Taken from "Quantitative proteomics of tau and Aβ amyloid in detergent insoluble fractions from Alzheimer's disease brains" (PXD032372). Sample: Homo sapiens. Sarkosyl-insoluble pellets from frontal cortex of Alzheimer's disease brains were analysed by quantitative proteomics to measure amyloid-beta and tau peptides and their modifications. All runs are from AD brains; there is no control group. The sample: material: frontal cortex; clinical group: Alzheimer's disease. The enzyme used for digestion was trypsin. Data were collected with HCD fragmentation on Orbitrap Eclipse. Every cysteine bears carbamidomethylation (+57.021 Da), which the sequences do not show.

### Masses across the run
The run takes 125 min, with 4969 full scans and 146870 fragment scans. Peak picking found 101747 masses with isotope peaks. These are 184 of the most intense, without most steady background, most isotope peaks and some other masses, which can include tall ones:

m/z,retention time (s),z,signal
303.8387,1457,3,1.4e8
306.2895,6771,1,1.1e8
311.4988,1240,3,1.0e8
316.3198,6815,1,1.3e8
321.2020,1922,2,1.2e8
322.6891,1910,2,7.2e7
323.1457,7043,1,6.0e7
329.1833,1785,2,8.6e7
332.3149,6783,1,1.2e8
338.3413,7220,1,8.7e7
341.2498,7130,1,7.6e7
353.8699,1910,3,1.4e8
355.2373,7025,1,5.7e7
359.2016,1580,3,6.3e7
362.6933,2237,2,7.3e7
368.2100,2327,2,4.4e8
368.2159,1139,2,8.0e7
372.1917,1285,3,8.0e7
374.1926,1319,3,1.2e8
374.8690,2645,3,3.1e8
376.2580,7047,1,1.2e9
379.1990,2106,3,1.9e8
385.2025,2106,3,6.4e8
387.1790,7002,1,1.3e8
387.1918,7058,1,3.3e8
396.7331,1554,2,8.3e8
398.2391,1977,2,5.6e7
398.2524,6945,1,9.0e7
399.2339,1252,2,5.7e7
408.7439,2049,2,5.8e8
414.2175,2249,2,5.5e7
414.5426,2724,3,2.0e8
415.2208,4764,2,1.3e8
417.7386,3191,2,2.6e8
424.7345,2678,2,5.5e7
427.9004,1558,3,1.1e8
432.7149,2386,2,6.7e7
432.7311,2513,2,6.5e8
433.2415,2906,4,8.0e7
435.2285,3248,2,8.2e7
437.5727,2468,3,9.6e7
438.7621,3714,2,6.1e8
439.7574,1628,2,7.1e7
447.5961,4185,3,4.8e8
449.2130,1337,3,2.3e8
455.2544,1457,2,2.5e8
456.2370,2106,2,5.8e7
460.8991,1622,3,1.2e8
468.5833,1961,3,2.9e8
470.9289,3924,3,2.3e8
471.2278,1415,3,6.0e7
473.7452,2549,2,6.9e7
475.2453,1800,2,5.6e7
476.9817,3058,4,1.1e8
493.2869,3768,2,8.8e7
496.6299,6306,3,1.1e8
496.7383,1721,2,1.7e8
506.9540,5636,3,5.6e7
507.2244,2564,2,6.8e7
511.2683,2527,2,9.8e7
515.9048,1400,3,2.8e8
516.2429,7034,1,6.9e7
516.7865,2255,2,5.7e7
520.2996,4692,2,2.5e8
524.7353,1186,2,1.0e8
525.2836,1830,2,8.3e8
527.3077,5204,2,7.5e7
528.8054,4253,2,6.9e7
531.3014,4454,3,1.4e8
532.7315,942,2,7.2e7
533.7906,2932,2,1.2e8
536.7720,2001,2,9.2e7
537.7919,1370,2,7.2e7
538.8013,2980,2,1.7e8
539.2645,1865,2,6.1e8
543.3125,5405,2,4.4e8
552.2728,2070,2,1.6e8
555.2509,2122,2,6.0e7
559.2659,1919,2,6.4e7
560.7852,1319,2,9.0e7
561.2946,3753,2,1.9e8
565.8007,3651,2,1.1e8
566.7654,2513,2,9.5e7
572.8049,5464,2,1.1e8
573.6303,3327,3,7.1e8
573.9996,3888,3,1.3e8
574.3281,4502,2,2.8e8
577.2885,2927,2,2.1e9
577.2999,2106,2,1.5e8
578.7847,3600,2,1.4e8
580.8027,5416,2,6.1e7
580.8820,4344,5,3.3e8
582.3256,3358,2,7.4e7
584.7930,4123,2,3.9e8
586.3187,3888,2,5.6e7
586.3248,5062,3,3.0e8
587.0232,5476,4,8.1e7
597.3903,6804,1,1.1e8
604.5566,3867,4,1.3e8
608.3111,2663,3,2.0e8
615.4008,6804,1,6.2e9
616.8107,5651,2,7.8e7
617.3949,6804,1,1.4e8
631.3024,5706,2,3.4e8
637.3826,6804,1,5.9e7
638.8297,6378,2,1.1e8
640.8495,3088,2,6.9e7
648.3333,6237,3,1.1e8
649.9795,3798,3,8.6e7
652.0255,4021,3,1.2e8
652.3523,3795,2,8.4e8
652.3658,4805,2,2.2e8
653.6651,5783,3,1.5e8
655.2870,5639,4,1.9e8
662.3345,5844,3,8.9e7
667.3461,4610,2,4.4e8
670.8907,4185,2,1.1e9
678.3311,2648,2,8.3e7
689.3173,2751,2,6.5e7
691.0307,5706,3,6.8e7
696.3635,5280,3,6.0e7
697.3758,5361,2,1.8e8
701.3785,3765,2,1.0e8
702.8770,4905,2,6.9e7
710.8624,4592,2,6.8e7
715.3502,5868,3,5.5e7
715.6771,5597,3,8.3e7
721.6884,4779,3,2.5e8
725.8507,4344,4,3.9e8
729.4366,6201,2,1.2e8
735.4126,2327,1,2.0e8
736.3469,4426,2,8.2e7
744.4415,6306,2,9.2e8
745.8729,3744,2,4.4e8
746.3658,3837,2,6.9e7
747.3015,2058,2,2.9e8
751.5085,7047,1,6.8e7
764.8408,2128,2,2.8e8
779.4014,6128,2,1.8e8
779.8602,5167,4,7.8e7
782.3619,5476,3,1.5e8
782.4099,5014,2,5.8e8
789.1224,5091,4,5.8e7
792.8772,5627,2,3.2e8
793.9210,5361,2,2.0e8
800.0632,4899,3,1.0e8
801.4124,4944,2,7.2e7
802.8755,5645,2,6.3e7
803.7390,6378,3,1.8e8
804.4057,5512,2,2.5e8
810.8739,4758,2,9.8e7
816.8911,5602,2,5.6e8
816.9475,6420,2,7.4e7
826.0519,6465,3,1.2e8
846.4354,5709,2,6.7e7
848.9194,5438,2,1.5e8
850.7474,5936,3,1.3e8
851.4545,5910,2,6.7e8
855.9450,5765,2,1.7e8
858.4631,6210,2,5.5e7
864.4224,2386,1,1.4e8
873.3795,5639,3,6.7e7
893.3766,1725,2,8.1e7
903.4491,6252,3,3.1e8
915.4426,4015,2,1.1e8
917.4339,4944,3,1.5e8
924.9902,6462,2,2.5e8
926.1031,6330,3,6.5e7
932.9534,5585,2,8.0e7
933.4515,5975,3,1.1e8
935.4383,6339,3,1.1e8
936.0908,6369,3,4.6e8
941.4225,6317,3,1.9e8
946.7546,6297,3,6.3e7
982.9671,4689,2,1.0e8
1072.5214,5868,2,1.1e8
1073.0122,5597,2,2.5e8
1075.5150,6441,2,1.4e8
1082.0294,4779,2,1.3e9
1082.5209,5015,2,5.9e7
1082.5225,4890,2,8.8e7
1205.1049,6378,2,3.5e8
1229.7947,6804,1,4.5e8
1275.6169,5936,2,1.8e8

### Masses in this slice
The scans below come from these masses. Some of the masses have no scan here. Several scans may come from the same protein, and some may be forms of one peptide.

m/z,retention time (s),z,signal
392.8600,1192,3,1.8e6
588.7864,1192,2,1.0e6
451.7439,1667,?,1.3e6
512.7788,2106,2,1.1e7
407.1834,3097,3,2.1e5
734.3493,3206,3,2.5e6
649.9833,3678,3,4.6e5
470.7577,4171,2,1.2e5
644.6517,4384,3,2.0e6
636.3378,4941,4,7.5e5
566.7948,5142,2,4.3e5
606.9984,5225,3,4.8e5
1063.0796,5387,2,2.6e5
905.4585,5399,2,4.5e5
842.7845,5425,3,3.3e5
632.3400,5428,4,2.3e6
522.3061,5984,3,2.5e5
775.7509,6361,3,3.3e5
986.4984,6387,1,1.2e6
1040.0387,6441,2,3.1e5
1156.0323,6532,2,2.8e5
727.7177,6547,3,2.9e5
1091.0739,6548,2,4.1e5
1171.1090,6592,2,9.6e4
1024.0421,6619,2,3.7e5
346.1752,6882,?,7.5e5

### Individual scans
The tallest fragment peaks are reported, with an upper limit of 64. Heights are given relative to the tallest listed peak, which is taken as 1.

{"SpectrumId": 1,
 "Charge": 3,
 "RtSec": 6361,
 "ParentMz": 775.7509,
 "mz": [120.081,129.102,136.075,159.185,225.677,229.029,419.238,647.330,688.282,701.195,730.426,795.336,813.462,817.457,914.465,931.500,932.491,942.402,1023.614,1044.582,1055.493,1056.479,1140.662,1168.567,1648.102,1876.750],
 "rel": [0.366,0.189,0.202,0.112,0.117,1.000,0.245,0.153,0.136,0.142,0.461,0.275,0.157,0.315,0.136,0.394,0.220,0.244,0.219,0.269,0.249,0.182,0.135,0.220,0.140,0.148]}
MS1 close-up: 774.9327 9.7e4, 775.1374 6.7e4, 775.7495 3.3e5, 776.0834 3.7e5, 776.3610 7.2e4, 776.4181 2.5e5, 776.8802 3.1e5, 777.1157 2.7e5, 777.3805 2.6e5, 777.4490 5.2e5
Annotated peaks:
419.238,y(3)
730.426,y(6)
817.457,y(7)
931.500,y(8)
1044.582,y(9)
795.336,b(6)
942.402,b(7)
1055.493,b(8)
1168.567,b(9)
914.465,y(8)-NH3
120.081,imm(F)
Best candidate: KM[+15.9949]FENEFLLLLNSPTIPFR (prob. 99%)
Protein: Active breakpoint cluster region-related protein (ABR, Q12979)

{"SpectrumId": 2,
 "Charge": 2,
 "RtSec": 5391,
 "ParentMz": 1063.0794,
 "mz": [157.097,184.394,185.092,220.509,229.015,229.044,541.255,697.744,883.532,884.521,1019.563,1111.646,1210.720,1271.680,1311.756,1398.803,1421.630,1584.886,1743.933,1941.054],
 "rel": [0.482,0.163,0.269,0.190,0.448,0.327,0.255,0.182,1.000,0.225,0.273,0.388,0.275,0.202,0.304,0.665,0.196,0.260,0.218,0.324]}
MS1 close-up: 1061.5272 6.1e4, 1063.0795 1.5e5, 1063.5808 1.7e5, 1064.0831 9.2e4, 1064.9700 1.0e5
Annotated peaks:
883.532,y(8)
1111.646,y(10)
1210.720,y(11)
1311.756,y(12)
1398.803,y(13)
1584.886,y(15)
1941.054,y(19)
1019.563,y(20)++
185.092,b(2)
541.255,b(6)
157.097,a(2)
Best candidate: SPPTSASVSTVIDGPTQILVR (prob. 90%)
Protein: Tenascin-R (TNR, Q92752)

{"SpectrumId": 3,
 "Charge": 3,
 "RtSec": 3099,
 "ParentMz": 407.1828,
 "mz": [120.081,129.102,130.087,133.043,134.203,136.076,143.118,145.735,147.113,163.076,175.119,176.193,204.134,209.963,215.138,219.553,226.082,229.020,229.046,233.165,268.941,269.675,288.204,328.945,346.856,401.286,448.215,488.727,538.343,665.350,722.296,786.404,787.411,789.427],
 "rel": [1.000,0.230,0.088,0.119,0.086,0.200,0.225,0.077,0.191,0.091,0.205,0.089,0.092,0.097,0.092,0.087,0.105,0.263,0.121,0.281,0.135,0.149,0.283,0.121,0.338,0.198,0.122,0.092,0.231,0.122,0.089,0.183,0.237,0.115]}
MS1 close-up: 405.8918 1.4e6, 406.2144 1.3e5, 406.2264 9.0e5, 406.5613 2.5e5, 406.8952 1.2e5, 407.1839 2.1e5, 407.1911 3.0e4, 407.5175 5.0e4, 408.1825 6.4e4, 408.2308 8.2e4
Annotated peaks:
175.119,y(1)
288.204,y(2)
401.286,y(3)
538.343,y(4)
269.675,y(4)++
488.727,y(7)++
226.082,b(2)-H2O
133.043,imm(C(cam))
Best candidate: ENCMM[+15.9949]HLLR (prob. 55%); or ENCM[+15.9949]MHLLR (prob. 45%)
Protein: Active breakpoint cluster region-related protein (ABR, Q12979)

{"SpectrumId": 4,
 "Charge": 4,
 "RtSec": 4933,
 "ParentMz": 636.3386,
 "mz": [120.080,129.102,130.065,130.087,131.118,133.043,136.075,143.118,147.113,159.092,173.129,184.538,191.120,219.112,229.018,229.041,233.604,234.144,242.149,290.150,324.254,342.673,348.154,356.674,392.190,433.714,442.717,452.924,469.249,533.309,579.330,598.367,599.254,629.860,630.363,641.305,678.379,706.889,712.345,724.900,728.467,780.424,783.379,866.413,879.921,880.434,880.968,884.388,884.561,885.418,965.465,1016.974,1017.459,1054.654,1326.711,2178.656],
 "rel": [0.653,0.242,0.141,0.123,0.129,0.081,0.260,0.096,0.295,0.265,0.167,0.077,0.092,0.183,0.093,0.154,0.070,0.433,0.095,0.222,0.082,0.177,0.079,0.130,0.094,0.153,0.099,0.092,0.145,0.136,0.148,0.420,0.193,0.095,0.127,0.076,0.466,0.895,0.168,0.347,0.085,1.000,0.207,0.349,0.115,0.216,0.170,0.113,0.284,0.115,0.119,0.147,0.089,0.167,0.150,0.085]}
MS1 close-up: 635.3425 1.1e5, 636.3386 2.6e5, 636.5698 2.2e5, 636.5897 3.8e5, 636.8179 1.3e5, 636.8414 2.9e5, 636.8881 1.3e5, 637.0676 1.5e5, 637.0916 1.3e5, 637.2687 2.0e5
Annotated peaks:
147.113,y(1)
234.144,y(2)
579.330,y(10)++
629.860,y(11)++
678.379,y(12)++
706.889,y(13)++
780.424,y(14)++
348.154,b(3)
599.254,b(5)
712.345,b(6)
356.674,b(6)++
783.379,b(7)
392.190,b(7)++
442.717,b(8)++
129.102,y(1)-H2O
130.087,y(1)-NH3
866.413,b(8)-H2O
433.714,b(8)-H2O++
120.080,imm(F)
630.363,y(11)++ 13C
Best candidate: M[+15.9949]SLHNLATVFGPTLLRPSEVESK (prob. 99%)
Protein: Active breakpoint cluster region-related protein (ABR, Q12979)

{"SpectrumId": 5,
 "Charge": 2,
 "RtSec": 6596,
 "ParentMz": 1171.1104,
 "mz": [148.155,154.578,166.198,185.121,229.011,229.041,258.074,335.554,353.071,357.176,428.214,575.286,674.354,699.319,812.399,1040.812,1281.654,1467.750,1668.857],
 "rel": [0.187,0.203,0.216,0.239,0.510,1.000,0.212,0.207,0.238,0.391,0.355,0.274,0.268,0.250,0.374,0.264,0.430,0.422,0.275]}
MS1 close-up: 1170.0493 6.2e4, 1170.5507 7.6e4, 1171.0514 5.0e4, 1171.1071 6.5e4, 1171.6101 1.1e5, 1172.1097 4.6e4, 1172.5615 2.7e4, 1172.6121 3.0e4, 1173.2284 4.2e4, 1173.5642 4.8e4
Annotated peaks:
699.319,y(6)
812.399,y(7)
1281.654,y(11)
1467.750,y(13)
357.176,b(3)
428.214,b(4)
575.286,b(5)
674.354,b(6)
Best candidate: DLQAFVLSSVELQVLTGSCFK (prob. 90%)
Protein: Active breakpoint cluster region-related protein (ABR, Q12979)

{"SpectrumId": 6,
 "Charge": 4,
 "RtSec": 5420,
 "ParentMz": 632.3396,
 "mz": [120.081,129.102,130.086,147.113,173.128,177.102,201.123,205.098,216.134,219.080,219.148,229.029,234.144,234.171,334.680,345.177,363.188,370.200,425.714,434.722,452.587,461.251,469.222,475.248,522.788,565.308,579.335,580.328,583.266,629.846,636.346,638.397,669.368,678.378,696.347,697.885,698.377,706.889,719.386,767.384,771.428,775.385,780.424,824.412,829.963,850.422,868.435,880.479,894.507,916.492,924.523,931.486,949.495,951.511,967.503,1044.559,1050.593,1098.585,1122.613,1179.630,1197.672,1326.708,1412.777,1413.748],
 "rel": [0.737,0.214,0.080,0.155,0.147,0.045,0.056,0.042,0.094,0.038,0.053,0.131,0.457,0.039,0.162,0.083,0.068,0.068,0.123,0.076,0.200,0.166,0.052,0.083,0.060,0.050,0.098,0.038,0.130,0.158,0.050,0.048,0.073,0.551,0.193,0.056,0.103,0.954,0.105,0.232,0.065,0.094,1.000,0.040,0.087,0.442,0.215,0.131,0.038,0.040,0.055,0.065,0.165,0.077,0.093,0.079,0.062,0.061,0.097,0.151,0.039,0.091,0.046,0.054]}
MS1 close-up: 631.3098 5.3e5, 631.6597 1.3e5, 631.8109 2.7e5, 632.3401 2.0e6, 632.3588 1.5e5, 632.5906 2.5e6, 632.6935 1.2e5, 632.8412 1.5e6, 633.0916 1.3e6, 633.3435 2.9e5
Against scan 4, this peptide measures about 16.00 Da lighter. Recurring here: scan 4's y(1), y(2), y(10)++, y(11)++, y(12)++, y(13)++ and y(14)++. Shifted by that mass, divided by the ion's charge: that scan's b(5) to 583.266, b(6) to 696.347, b(7) to 767.384, b(8)++ to 434.722.
Annotated peaks:
147.113,y(1)
234.144,y(2)
363.188,y(3)
775.385,y(7)
931.486,y(8)
1044.559,y(9)
522.788,y(9)++
579.335,y(10)++
629.846,y(11)++
678.378,y(12)++
452.587,y(12)+++
1412.777,y(13)
706.889,y(13)++
780.424,y(14)++
829.963,y(15)++
880.479,y(16)++
219.080,b(2)
469.222,b(4)
583.266,b(5)
696.347,b(6)
767.384,b(7)
868.435,b(8)
434.722,b(8)++
967.503,b(9)
129.102,y(1)-H2O
130.086,y(1)-NH3
216.134,y(2)-H2O
345.177,y(3)-H2O
669.368,y(12)-H2O++
697.885,y(13)-H2O++
698.377,y(13)-NH3++
771.428,y(14)-H2O++
850.422,b(8)-H2O
425.714,b(8)-H2O++
949.495,b(9)-H2O
475.248,b(9)-H2O++
916.492,b(17)-NH3++
173.128,internal SL-CO
177.102,internal FG-CO
201.123,internal SL
205.098,internal FG
120.081,imm(F)
Best candidate: MSLHNLATVFGPTLLRPSEVESK (prob. 99%)
Protein: Active breakpoint cluster region-related protein (ABR, Q12979)

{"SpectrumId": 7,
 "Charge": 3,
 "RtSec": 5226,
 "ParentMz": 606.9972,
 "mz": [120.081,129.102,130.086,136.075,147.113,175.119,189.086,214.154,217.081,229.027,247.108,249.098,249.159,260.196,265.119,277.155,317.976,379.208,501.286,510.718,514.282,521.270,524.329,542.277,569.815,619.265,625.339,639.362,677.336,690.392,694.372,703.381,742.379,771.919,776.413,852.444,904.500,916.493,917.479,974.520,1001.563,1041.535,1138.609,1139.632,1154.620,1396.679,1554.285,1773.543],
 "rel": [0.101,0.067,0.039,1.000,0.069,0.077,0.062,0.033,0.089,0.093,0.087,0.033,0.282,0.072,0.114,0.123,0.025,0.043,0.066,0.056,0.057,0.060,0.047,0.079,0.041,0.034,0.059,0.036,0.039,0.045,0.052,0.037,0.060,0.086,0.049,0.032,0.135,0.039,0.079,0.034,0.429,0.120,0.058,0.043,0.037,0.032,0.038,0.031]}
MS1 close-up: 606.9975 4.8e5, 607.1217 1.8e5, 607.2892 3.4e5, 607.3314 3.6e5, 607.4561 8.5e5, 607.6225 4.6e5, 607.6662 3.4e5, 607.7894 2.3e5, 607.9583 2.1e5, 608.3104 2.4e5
Annotated peaks:
147.113,y(1)
260.196,y(2)
694.372,y(6)
1001.563,y(9)
501.286,y(9)++
569.815,y(10)++
690.392,y(12)++
771.919,y(13)++
277.155,b(2)
129.102,y(1)-H2O
130.086,y(1)-NH3
249.159,a(2)
379.208,internal LQH
120.081,imm(F)
136.075,imm(Y)
Best candidate: LYYLQHPPISFAELK (prob. 99%)
Protein: Active breakpoint cluster region-related protein (ABR, Q12979)

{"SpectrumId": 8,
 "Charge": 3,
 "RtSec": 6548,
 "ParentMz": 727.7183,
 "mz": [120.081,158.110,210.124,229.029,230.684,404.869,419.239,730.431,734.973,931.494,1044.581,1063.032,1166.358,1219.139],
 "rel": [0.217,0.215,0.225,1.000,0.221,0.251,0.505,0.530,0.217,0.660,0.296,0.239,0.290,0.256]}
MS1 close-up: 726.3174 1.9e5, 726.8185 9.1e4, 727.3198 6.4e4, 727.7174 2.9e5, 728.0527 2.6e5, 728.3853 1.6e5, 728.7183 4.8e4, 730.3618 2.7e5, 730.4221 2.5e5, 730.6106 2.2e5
Relative to scan 1, the neutral mass is about 144.10 Da lighter. Shared peaks include scan 1's y(3), y(6), y(8) and y(9).
Annotated peaks:
419.239,y(3)
210.124,y(3)++
730.431,y(6)
931.494,y(8)
1044.581,y(9)
120.081,imm(F)
Best candidate: MFENEFLLLLNSPTIPFR (prob. 60%)
Protein: Active breakpoint cluster region-related protein (ABR, Q12979), if the peptide is right

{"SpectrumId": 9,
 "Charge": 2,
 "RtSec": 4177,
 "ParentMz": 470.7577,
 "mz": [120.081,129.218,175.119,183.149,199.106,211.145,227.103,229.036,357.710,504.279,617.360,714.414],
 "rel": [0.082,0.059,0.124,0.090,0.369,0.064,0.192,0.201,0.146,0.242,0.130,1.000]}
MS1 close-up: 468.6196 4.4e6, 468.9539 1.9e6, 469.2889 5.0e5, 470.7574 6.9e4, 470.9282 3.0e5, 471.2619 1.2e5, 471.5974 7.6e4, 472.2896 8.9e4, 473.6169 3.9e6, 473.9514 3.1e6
Annotated peaks:
175.119,y(1)
504.279,y(4)
617.360,y(5)
714.414,y(6)
357.710,y(6)++
227.103,b(2)
199.106,a(2)
183.149,internal PL-CO
211.145,internal PL
Best candidate: PEPLLTDR (prob. 99%)
Protein: Active breakpoint cluster region-related protein (ABR, Q12979)

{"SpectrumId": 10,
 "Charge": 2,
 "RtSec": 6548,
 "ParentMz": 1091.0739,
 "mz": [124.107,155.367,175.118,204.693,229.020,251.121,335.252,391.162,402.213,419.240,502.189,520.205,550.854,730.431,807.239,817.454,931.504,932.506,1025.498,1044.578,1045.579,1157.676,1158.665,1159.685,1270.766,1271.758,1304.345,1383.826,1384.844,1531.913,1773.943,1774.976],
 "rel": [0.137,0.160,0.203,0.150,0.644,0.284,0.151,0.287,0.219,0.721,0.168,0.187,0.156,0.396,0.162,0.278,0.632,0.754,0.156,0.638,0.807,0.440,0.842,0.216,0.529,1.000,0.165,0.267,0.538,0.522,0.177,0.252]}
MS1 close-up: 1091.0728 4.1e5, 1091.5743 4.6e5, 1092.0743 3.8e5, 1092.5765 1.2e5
Compared with scan 1, the neutral mass is about 144.10 Da lighter. Shared peaks include that scan's y(3), y(6), y(7), y(8) and y(9).
Annotated peaks:
175.118,y(1)
419.240,y(3)
730.431,y(6)
817.454,y(7)
931.504,y(8)
1044.578,y(9)
1157.676,y(10)
1270.766,y(11)
1383.826,y(12)
402.213,y(3)-NH3
251.121,a(2)
391.162,internal FEN
520.205,internal FENE
1045.579,y(9) 13C
Best candidate: MFENEFLLLLNSPTIPFR (prob. 99%)
Protein: Active breakpoint cluster region-related protein (ABR, Q12979)

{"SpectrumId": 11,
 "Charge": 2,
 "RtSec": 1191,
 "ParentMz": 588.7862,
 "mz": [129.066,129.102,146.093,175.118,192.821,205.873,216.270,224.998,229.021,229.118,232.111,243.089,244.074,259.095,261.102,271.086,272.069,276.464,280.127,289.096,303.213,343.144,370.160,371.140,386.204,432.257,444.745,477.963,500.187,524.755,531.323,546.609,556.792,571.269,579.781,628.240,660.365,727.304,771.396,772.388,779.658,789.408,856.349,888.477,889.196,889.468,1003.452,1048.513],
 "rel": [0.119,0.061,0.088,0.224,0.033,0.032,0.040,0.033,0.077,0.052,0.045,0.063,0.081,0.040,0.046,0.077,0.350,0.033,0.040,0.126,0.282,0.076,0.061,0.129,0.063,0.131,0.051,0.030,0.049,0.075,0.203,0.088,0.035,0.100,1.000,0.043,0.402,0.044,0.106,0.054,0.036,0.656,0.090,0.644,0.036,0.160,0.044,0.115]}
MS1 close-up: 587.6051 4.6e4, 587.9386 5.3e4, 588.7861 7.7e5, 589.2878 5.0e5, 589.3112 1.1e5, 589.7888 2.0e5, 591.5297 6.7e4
Annotated peaks:
175.118,y(1)
303.213,y(2)
432.257,y(3)
531.323,y(4)
660.365,y(5)
789.408,y(6)
888.477,y(7)
444.745,y(7)++
1048.513,y(8)
524.755,y(8)++
289.096,b(2)
771.396,y(6)-H2O
772.388,y(6)-NH3
386.204,y(6)-H2O++
271.086,b(2)-H2O
272.069,b(2)-NH3
371.140,b(3)-NH3
628.240,b(5)-H2O
727.304,b(6)-H2O
856.349,b(7)-H2O
261.102,a(2)
579.781,parent-H2O++
229.118,internal VE
Best candidate: QCVEEVEKR (prob. 99%)
Protein: Active breakpoint cluster region-related protein (ABR, Q12979)

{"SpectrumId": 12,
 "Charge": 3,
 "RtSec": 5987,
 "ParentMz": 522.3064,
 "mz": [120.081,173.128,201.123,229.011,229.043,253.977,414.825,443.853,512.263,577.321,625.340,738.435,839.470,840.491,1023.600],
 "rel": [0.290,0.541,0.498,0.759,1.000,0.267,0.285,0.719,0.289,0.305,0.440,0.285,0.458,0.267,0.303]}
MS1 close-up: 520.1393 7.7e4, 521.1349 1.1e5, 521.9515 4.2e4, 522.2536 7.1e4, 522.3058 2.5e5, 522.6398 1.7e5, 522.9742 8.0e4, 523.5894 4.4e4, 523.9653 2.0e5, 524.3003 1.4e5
Annotated peaks:
512.263,y(4)
625.340,y(5)
738.435,y(6)
839.470,y(7)
1023.600,y(9)
201.123,b(2)
173.128,a(2)
Best candidate: ISIVEALTLLNNHK (prob. 90%)
Protein: NADH dehydrogenase [ubiquinone] 1 alpha subcomplex assembly factor 4 (NDUFAF4, Q9P032)

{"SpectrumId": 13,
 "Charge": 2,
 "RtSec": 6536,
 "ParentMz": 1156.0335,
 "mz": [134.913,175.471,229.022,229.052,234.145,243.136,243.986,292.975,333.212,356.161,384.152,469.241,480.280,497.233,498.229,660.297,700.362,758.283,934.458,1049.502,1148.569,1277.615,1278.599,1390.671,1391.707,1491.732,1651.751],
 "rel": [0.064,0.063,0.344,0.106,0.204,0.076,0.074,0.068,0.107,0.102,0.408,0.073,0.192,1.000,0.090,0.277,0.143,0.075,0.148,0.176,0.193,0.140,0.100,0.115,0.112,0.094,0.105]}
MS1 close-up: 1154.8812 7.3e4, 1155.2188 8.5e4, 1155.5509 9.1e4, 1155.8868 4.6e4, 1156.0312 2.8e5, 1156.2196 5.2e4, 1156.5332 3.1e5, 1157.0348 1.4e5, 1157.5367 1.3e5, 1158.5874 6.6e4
Annotated peaks:
234.145,y(2)
333.212,y(3)
480.280,y(4)
700.362,y(6)
934.458,y(8)
1049.502,y(9)
1148.569,y(10)
1277.615,y(11)
1390.671,y(12)
1491.732,y(13)
1651.751,y(14)
384.152,b(4)
497.233,b(5)
660.297,b(6)
469.241,a(5)
Best candidate: [-17.0265]-QSANLYCTLEVDSFGYFVSK (prob. 99%)
Protein: Active breakpoint cluster region-related protein (ABR, Q12979)

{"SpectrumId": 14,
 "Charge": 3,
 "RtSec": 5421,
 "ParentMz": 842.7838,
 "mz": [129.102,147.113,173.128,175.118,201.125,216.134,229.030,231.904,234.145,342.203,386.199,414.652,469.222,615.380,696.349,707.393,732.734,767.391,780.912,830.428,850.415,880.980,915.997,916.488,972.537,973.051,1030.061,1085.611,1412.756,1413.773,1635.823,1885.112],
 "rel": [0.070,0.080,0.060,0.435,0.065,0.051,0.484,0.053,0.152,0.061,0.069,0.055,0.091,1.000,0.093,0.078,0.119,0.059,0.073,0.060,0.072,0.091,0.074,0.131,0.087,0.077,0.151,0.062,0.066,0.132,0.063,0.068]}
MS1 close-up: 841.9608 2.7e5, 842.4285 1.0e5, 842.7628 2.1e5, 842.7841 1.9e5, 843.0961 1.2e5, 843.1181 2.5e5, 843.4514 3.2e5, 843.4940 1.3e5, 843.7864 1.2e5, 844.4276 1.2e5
Same neutral mass as scan 6, at another charge and at about the same time. The peaks in common include scan 6's b(4), b(6), b(7), y(1), y(2) and y(13).
Annotated peaks:
147.113,y(1)
234.145,y(2)
1412.756,y(13)
915.997,y(17)++
972.537,y(18)++
469.222,b(4)
696.349,b(6)
767.391,b(7)
129.102,y(1)-H2O
216.134,y(2)-H2O
850.415,b(8)-H2O
916.488,b(17)-NH3++
Best candidate: MSLHNLATVFGPTLLRPSEVESK (prob. 90%)
Protein: Active breakpoint cluster region-related protein (ABR, Q12979)

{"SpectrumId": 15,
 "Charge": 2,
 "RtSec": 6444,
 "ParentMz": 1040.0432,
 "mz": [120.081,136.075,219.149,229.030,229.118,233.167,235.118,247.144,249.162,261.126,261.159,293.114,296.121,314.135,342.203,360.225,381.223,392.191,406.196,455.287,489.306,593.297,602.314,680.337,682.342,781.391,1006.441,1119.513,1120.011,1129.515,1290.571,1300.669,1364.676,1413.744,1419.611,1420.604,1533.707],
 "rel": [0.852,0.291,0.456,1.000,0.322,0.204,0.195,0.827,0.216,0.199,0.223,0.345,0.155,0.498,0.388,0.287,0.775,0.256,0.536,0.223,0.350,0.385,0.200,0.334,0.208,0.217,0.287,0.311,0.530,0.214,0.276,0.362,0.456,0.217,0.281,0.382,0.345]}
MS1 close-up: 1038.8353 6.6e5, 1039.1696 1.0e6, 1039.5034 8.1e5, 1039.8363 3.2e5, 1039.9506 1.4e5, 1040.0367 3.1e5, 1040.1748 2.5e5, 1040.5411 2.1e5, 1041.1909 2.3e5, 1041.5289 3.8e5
Annotated peaks:
489.306,y(5)
1364.676,y(13)
229.118,b(2)
342.203,b(3)
455.287,b(4)
602.314,b(5)
1300.669,y(13)-CH4SO
Best candidate: DILLM[+15.9949]LSDM[+15.9949]DINAIAGTLK (prob. 90%)
Protein: Active breakpoint cluster region-related protein (ABR, Q12979)

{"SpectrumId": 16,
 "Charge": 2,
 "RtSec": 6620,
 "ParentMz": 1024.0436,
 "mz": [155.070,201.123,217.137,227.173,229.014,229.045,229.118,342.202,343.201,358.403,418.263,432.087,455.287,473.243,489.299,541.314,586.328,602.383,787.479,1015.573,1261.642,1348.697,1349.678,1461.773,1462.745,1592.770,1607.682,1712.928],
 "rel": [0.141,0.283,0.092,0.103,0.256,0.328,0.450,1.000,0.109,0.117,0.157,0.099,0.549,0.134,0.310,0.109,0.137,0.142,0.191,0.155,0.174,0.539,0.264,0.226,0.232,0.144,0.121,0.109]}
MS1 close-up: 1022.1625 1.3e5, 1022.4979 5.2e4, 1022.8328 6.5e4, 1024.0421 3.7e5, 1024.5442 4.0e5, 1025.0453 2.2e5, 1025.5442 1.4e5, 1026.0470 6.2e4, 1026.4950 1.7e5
Compared with scan 15, the neutral mass is about 32.00 Da lighter. Recurring here: scan 15's b(2), b(3), b(4) and y(5).
Annotated peaks:
418.263,y(4)
489.299,y(5)
602.383,y(6)
787.479,y(8)
1015.573,y(10)
1261.642,y(12)
1348.697,y(13)
1461.773,y(14)
229.118,b(2)
342.202,b(3)
455.287,b(4)
586.328,b(5)
201.123,a(2)
227.173,internal IL
Best candidate: DILLMLSDMDINAIAGTLK (prob. 99%)
Protein: Active breakpoint cluster region-related protein (ABR, Q12979)

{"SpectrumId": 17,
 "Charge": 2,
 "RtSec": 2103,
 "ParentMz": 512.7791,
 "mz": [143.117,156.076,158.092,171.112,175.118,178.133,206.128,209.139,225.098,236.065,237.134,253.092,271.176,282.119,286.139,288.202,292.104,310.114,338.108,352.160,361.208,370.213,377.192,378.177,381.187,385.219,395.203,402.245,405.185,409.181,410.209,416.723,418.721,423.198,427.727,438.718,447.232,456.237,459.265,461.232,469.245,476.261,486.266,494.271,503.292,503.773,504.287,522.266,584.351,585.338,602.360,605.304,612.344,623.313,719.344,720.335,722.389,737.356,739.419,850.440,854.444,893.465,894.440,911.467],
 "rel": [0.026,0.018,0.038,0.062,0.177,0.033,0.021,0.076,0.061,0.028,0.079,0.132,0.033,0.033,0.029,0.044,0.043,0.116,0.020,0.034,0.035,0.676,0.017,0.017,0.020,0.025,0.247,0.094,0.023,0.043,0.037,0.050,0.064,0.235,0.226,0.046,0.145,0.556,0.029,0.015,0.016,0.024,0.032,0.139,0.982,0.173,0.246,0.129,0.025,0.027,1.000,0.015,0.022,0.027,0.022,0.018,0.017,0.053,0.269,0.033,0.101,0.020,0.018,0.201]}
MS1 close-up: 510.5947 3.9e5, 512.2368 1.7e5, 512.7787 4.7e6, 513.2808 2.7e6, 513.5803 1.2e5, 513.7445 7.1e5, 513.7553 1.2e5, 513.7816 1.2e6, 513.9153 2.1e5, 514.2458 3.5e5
Annotated peaks: none made
Best candidate: no reliable match

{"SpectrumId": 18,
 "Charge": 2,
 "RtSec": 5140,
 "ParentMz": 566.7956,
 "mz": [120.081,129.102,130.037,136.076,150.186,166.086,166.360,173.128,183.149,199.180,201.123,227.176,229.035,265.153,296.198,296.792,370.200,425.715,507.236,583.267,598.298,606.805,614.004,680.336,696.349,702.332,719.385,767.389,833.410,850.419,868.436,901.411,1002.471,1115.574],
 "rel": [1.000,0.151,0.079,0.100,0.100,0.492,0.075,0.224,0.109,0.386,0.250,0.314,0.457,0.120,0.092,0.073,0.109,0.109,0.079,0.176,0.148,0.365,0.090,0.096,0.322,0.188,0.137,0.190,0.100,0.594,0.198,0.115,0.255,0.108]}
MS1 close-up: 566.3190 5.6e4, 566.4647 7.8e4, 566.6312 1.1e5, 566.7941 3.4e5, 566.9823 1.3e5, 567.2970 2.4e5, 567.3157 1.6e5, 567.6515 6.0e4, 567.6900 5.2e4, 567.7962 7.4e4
Compared with scan 6, the neutral mass is about 1393.75 Da lighter. Shared peaks include that scan's b(5), b(6), b(7) and b(8).
Annotated peaks:
166.086,y(1)
265.153,y(2)
583.267,b(5)
696.349,b(6)
767.389,b(7)
868.436,b(8)
850.419,b(8)-H2O
425.715,b(8)-H2O++
173.128,internal SL-CO
201.123,internal SL
120.081,imm(F)
Best candidate: MSLHNLATVF (prob. 99%)
Protein: Active breakpoint cluster region-related protein (ABR, Q12979) (or a close relative)

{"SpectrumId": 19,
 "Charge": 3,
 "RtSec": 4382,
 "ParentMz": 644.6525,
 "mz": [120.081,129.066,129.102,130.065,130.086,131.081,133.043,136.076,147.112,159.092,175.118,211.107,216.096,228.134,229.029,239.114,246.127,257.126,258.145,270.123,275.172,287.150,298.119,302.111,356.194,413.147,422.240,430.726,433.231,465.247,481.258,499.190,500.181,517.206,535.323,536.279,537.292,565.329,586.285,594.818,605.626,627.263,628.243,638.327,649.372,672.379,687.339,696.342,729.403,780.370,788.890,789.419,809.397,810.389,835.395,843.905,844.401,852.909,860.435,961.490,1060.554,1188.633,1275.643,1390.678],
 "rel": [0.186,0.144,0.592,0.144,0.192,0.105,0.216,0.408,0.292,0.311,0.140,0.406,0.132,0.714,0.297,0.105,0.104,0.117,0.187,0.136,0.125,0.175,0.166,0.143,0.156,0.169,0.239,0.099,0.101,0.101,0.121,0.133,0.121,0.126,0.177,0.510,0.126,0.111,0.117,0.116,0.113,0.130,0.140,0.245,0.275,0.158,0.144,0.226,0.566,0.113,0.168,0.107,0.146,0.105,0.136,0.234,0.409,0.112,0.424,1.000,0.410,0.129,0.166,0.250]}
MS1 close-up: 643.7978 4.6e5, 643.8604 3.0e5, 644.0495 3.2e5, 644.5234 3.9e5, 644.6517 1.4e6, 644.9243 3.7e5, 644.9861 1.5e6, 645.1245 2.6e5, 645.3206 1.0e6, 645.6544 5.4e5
Annotated peaks:
147.112,y(1)
275.172,y(2)
422.240,y(3)
535.323,y(4)
672.379,y(5)
729.403,y(6)
860.435,y(7)
430.726,y(7)++
961.490,y(8)
481.258,y(8)++
1060.554,y(9)
1188.633,y(10)
594.818,y(10)++
1275.643,y(11)
638.327,y(11)++
1390.678,y(12)
788.890,y(13)++
852.909,y(14)++
228.134,b(2)
356.194,b(3)
129.102,y(1)-H2O
130.086,y(1)-NH3
258.145,y(2)-NH3
687.339,y(12)-NH3++
780.370,y(13)-NH3++
843.905,y(14)-H2O++
844.401,y(14)-NH3++
211.107,b(2)-NH3
216.096,internal SQ
257.126,internal QQ
302.111,internal WD
517.206,internal QWDS
120.081,imm(F)
159.092,imm(W)
Best candidate: VQQWDSQVTMGHLFQK (prob. 99%)
Protein: Active breakpoint cluster region-related protein (ABR, Q12979)

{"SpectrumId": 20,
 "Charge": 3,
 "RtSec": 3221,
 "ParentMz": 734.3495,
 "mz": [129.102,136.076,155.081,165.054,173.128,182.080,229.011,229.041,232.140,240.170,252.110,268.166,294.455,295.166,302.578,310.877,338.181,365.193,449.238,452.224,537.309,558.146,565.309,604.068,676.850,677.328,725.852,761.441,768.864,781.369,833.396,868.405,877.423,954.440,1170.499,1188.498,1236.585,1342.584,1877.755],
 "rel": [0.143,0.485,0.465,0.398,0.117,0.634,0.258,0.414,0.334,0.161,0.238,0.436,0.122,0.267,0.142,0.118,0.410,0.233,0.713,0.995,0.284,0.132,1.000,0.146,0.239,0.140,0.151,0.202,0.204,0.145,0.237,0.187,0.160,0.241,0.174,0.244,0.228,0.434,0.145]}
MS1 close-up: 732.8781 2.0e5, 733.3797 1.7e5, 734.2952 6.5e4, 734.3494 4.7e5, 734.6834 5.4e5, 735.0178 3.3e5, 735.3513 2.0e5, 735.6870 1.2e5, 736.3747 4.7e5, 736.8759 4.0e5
Annotated peaks:
182.080,y(1)
295.166,y(2)
449.238,y(4)
338.181,b(3)
452.224,b(4)
565.309,b(5)
768.864,b(14)++
833.396,b(15)++
173.128,a(2)
155.081,internal PG
252.110,internal HN
268.166,internal PGL
365.193,internal HNI
136.076,imm(Y)
Best candidate: TVHNIPVTSNKDDDESPGLY (prob. 90%)
Protein: Active breakpoint cluster region-related protein (ABR, Q12979)

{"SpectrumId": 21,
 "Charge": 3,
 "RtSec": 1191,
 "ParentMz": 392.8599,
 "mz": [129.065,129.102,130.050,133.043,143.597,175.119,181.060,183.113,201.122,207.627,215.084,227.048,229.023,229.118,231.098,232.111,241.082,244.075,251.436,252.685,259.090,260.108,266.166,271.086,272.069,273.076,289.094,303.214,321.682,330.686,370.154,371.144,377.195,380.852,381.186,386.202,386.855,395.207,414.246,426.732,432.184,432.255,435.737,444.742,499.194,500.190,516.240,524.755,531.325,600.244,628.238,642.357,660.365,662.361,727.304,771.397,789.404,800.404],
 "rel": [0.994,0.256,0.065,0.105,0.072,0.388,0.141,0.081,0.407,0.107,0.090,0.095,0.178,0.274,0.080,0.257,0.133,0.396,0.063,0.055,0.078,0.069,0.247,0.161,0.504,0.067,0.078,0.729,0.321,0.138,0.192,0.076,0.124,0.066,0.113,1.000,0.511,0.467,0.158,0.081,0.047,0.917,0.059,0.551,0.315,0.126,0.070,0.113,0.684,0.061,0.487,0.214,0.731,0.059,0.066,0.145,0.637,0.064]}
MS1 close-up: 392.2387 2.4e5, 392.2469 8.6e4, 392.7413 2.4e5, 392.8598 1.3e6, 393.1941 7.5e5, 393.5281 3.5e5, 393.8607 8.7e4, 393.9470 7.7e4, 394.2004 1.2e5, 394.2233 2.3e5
Same neutral mass as scan 11, at another charge and at about the same time. Shared peaks include scan 11's y(1), y(2), y(3), y(4), y(5), y(6), y(7)++ and y(8)++.
Annotated peaks:
175.119,y(1)
303.214,y(2)
432.255,y(3)
531.325,y(4)
266.166,y(4)++
660.365,y(5)
330.686,y(5)++
789.404,y(6)
395.207,y(6)++
444.742,y(7)++
524.755,y(8)++
289.094,b(2)
143.597,y(2)-NH3++
414.246,y(3)-H2O
207.627,y(3)-H2O++
642.357,y(5)-H2O
321.682,y(5)-H2O++
771.397,y(6)-H2O
386.202,y(6)-H2O++
435.737,y(7)-H2O++
516.240,y(8)-NH3++
271.086,b(2)-H2O
272.069,b(2)-NH3
370.154,b(3)-H2O
499.194,b(4)-H2O
628.238,b(5)-H2O
727.304,b(6)-H2O
386.855,parent-H2O+++
201.122,internal VE-CO
229.118,internal VE
231.098,internal EE-CO
232.111,internal CV-CO
241.082,internal EE-H2O
259.090,internal EE
260.108,internal CV
133.043,imm(C(cam))
Best candidate: QCVEEVEKR (prob. 99%)
Protein: Active breakpoint cluster region-related protein (ABR, Q12979)

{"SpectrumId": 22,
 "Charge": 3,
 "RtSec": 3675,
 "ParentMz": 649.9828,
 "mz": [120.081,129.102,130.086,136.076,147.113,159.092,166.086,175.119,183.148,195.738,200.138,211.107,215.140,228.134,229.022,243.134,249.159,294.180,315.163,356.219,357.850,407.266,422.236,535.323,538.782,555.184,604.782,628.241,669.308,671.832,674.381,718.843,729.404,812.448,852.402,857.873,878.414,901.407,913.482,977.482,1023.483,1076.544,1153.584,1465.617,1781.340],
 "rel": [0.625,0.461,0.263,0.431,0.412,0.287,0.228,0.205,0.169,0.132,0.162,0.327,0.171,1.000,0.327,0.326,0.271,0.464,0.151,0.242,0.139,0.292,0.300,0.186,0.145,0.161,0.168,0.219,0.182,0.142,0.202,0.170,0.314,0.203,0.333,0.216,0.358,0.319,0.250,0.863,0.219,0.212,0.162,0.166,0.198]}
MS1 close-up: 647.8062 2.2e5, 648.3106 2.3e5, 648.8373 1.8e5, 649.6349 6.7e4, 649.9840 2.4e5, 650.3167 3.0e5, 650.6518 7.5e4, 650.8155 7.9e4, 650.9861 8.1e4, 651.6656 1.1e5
Compared with scan 19, the neutral mass is about 15.99 Da heavier. Shared peaks include scan 19's b(2), y(1), y(3), y(4) and y(6). Moved by the same mass: scan 19's y(8) to 977.482, y(9) to 1076.544.
Annotated peaks:
147.113,y(1)
422.236,y(3)
535.323,y(4)
729.404,y(6)
977.482,y(8)
1076.544,y(9)
538.782,y(9)++
228.134,b(2)
901.407,b(15)++
129.102,y(1)-H2O
130.086,y(1)-NH3
913.482,y(8)-CH4SO
852.402,y(14)-NH3++
211.107,b(2)-NH3
200.138,a(2)
315.163,internal SQV
120.081,imm(F)
159.092,imm(W)
Best candidate: VQQWDSQVTM[+15.9949]GHLFQK (prob. 90%)
Protein: Active breakpoint cluster region-related protein (ABR, Q12979)

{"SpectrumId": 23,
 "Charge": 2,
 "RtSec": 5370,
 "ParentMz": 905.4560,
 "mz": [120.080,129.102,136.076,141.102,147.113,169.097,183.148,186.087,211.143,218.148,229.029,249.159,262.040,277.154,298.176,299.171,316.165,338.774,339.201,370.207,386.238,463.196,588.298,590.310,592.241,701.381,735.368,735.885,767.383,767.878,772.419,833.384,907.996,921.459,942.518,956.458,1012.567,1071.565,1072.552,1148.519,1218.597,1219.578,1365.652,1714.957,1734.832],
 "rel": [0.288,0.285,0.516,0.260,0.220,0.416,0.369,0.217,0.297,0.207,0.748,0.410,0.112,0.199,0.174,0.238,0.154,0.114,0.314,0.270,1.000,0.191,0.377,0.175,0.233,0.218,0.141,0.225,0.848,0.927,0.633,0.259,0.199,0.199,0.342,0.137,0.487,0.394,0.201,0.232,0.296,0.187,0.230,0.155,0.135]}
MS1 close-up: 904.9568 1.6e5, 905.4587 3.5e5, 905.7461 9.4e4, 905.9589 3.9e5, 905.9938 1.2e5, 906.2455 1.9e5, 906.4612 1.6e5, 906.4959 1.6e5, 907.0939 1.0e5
Annotated peaks:
147.113,y(1)
218.148,y(2)
386.238,y(4)
588.298,y(6)
701.381,y(7)
772.419,y(8)
942.518,y(10)
1071.565,y(11)
1218.597,y(12)
1365.652,y(13)
767.383,y(15)++
277.154,b(2)
129.102,y(1)-H2O
249.159,a(2)
141.102,internal PA-CO
169.097,internal PA
316.165,internal PAF
463.196,internal PAFM[+15.9949]
592.241,internal PAFM[+15.9949]E
120.080,imm(F)
136.076,imm(Y)
767.878,y(15)++ 13C
Best candidate: LYPAFM[+15.9949]EGIALSDPAAK (prob. 99%)
Protein: Active breakpoint cluster region-related protein (ABR, Q12979)

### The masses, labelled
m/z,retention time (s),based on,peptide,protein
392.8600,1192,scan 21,QCVEEVEKR,ABR
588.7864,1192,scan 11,QCVEEVEKR,ABR
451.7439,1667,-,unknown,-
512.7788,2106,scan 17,unknown,-
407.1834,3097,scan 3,ENCMM[+15.9949]HLLR (site uncertain),ABR
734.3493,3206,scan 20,TVHNIPVTSNKDDDESPGLY,ABR
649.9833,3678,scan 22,VQQWDSQVTM[+15.9949]GHLFQK,ABR
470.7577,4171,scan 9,PEPLLTDR,ABR
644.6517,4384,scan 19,VQQWDSQVTMGHLFQK,ABR
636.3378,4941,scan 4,M[+15.9949]SLHNLATVFGPTLLRPSEVESK,ABR
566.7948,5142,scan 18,MSLHNLATVF,ABR (or a close relative)
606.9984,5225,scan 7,LYYLQHPPISFAELK,ABR
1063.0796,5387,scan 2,SPPTSASVSTVIDGPTQILVR,TNR
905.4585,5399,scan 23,LYPAFM[+15.9949]EGIALSDPAAK,ABR
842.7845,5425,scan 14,MSLHNLATVFGPTLLRPSEVESK,ABR
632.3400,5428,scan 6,MSLHNLATVFGPTLLRPSEVESK,ABR
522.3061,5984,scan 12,ISIVEALTLLNNHK,NDUFAF4
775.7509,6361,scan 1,KM[+15.9949]FENEFLLLLNSPTIPFR,ABR
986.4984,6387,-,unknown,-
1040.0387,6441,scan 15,DILLM[+15.9949]LSDM[+15.9949]DINAIAGTLK,ABR
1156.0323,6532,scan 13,[-17.0265]-QSANLYCTLEVDSFGYFVSK,ABR
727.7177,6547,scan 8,MFENEFLLLLNSPTIPFR (uncertain),"ABR, if the peptide is right"
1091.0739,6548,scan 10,MFENEFLLLLNSPTIPFR,ABR
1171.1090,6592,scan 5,DLQAFVLSSVELQVLTGSCFK,ABR
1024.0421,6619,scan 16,DILLMLSDMDINAIAGTLK,ABR
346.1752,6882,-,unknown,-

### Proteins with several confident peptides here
- Scans 1, 3, 4, 5, 6, 7, 9, 10, 11, 13, 14, 15, 16, 18, 19, 20, 21, 22 and 23: 14 peptides of Active breakpoint cluster region-related protein (ABR, Q12979). These scans cover residues 161-176, 410-428, 461-481, 484-503, 518-537, 666-674, 704-722, 729-762, 791-813 and 835-849 of its 859 residues. 1 of the peptides could also come from a close relative. Scan 8 may belong here too.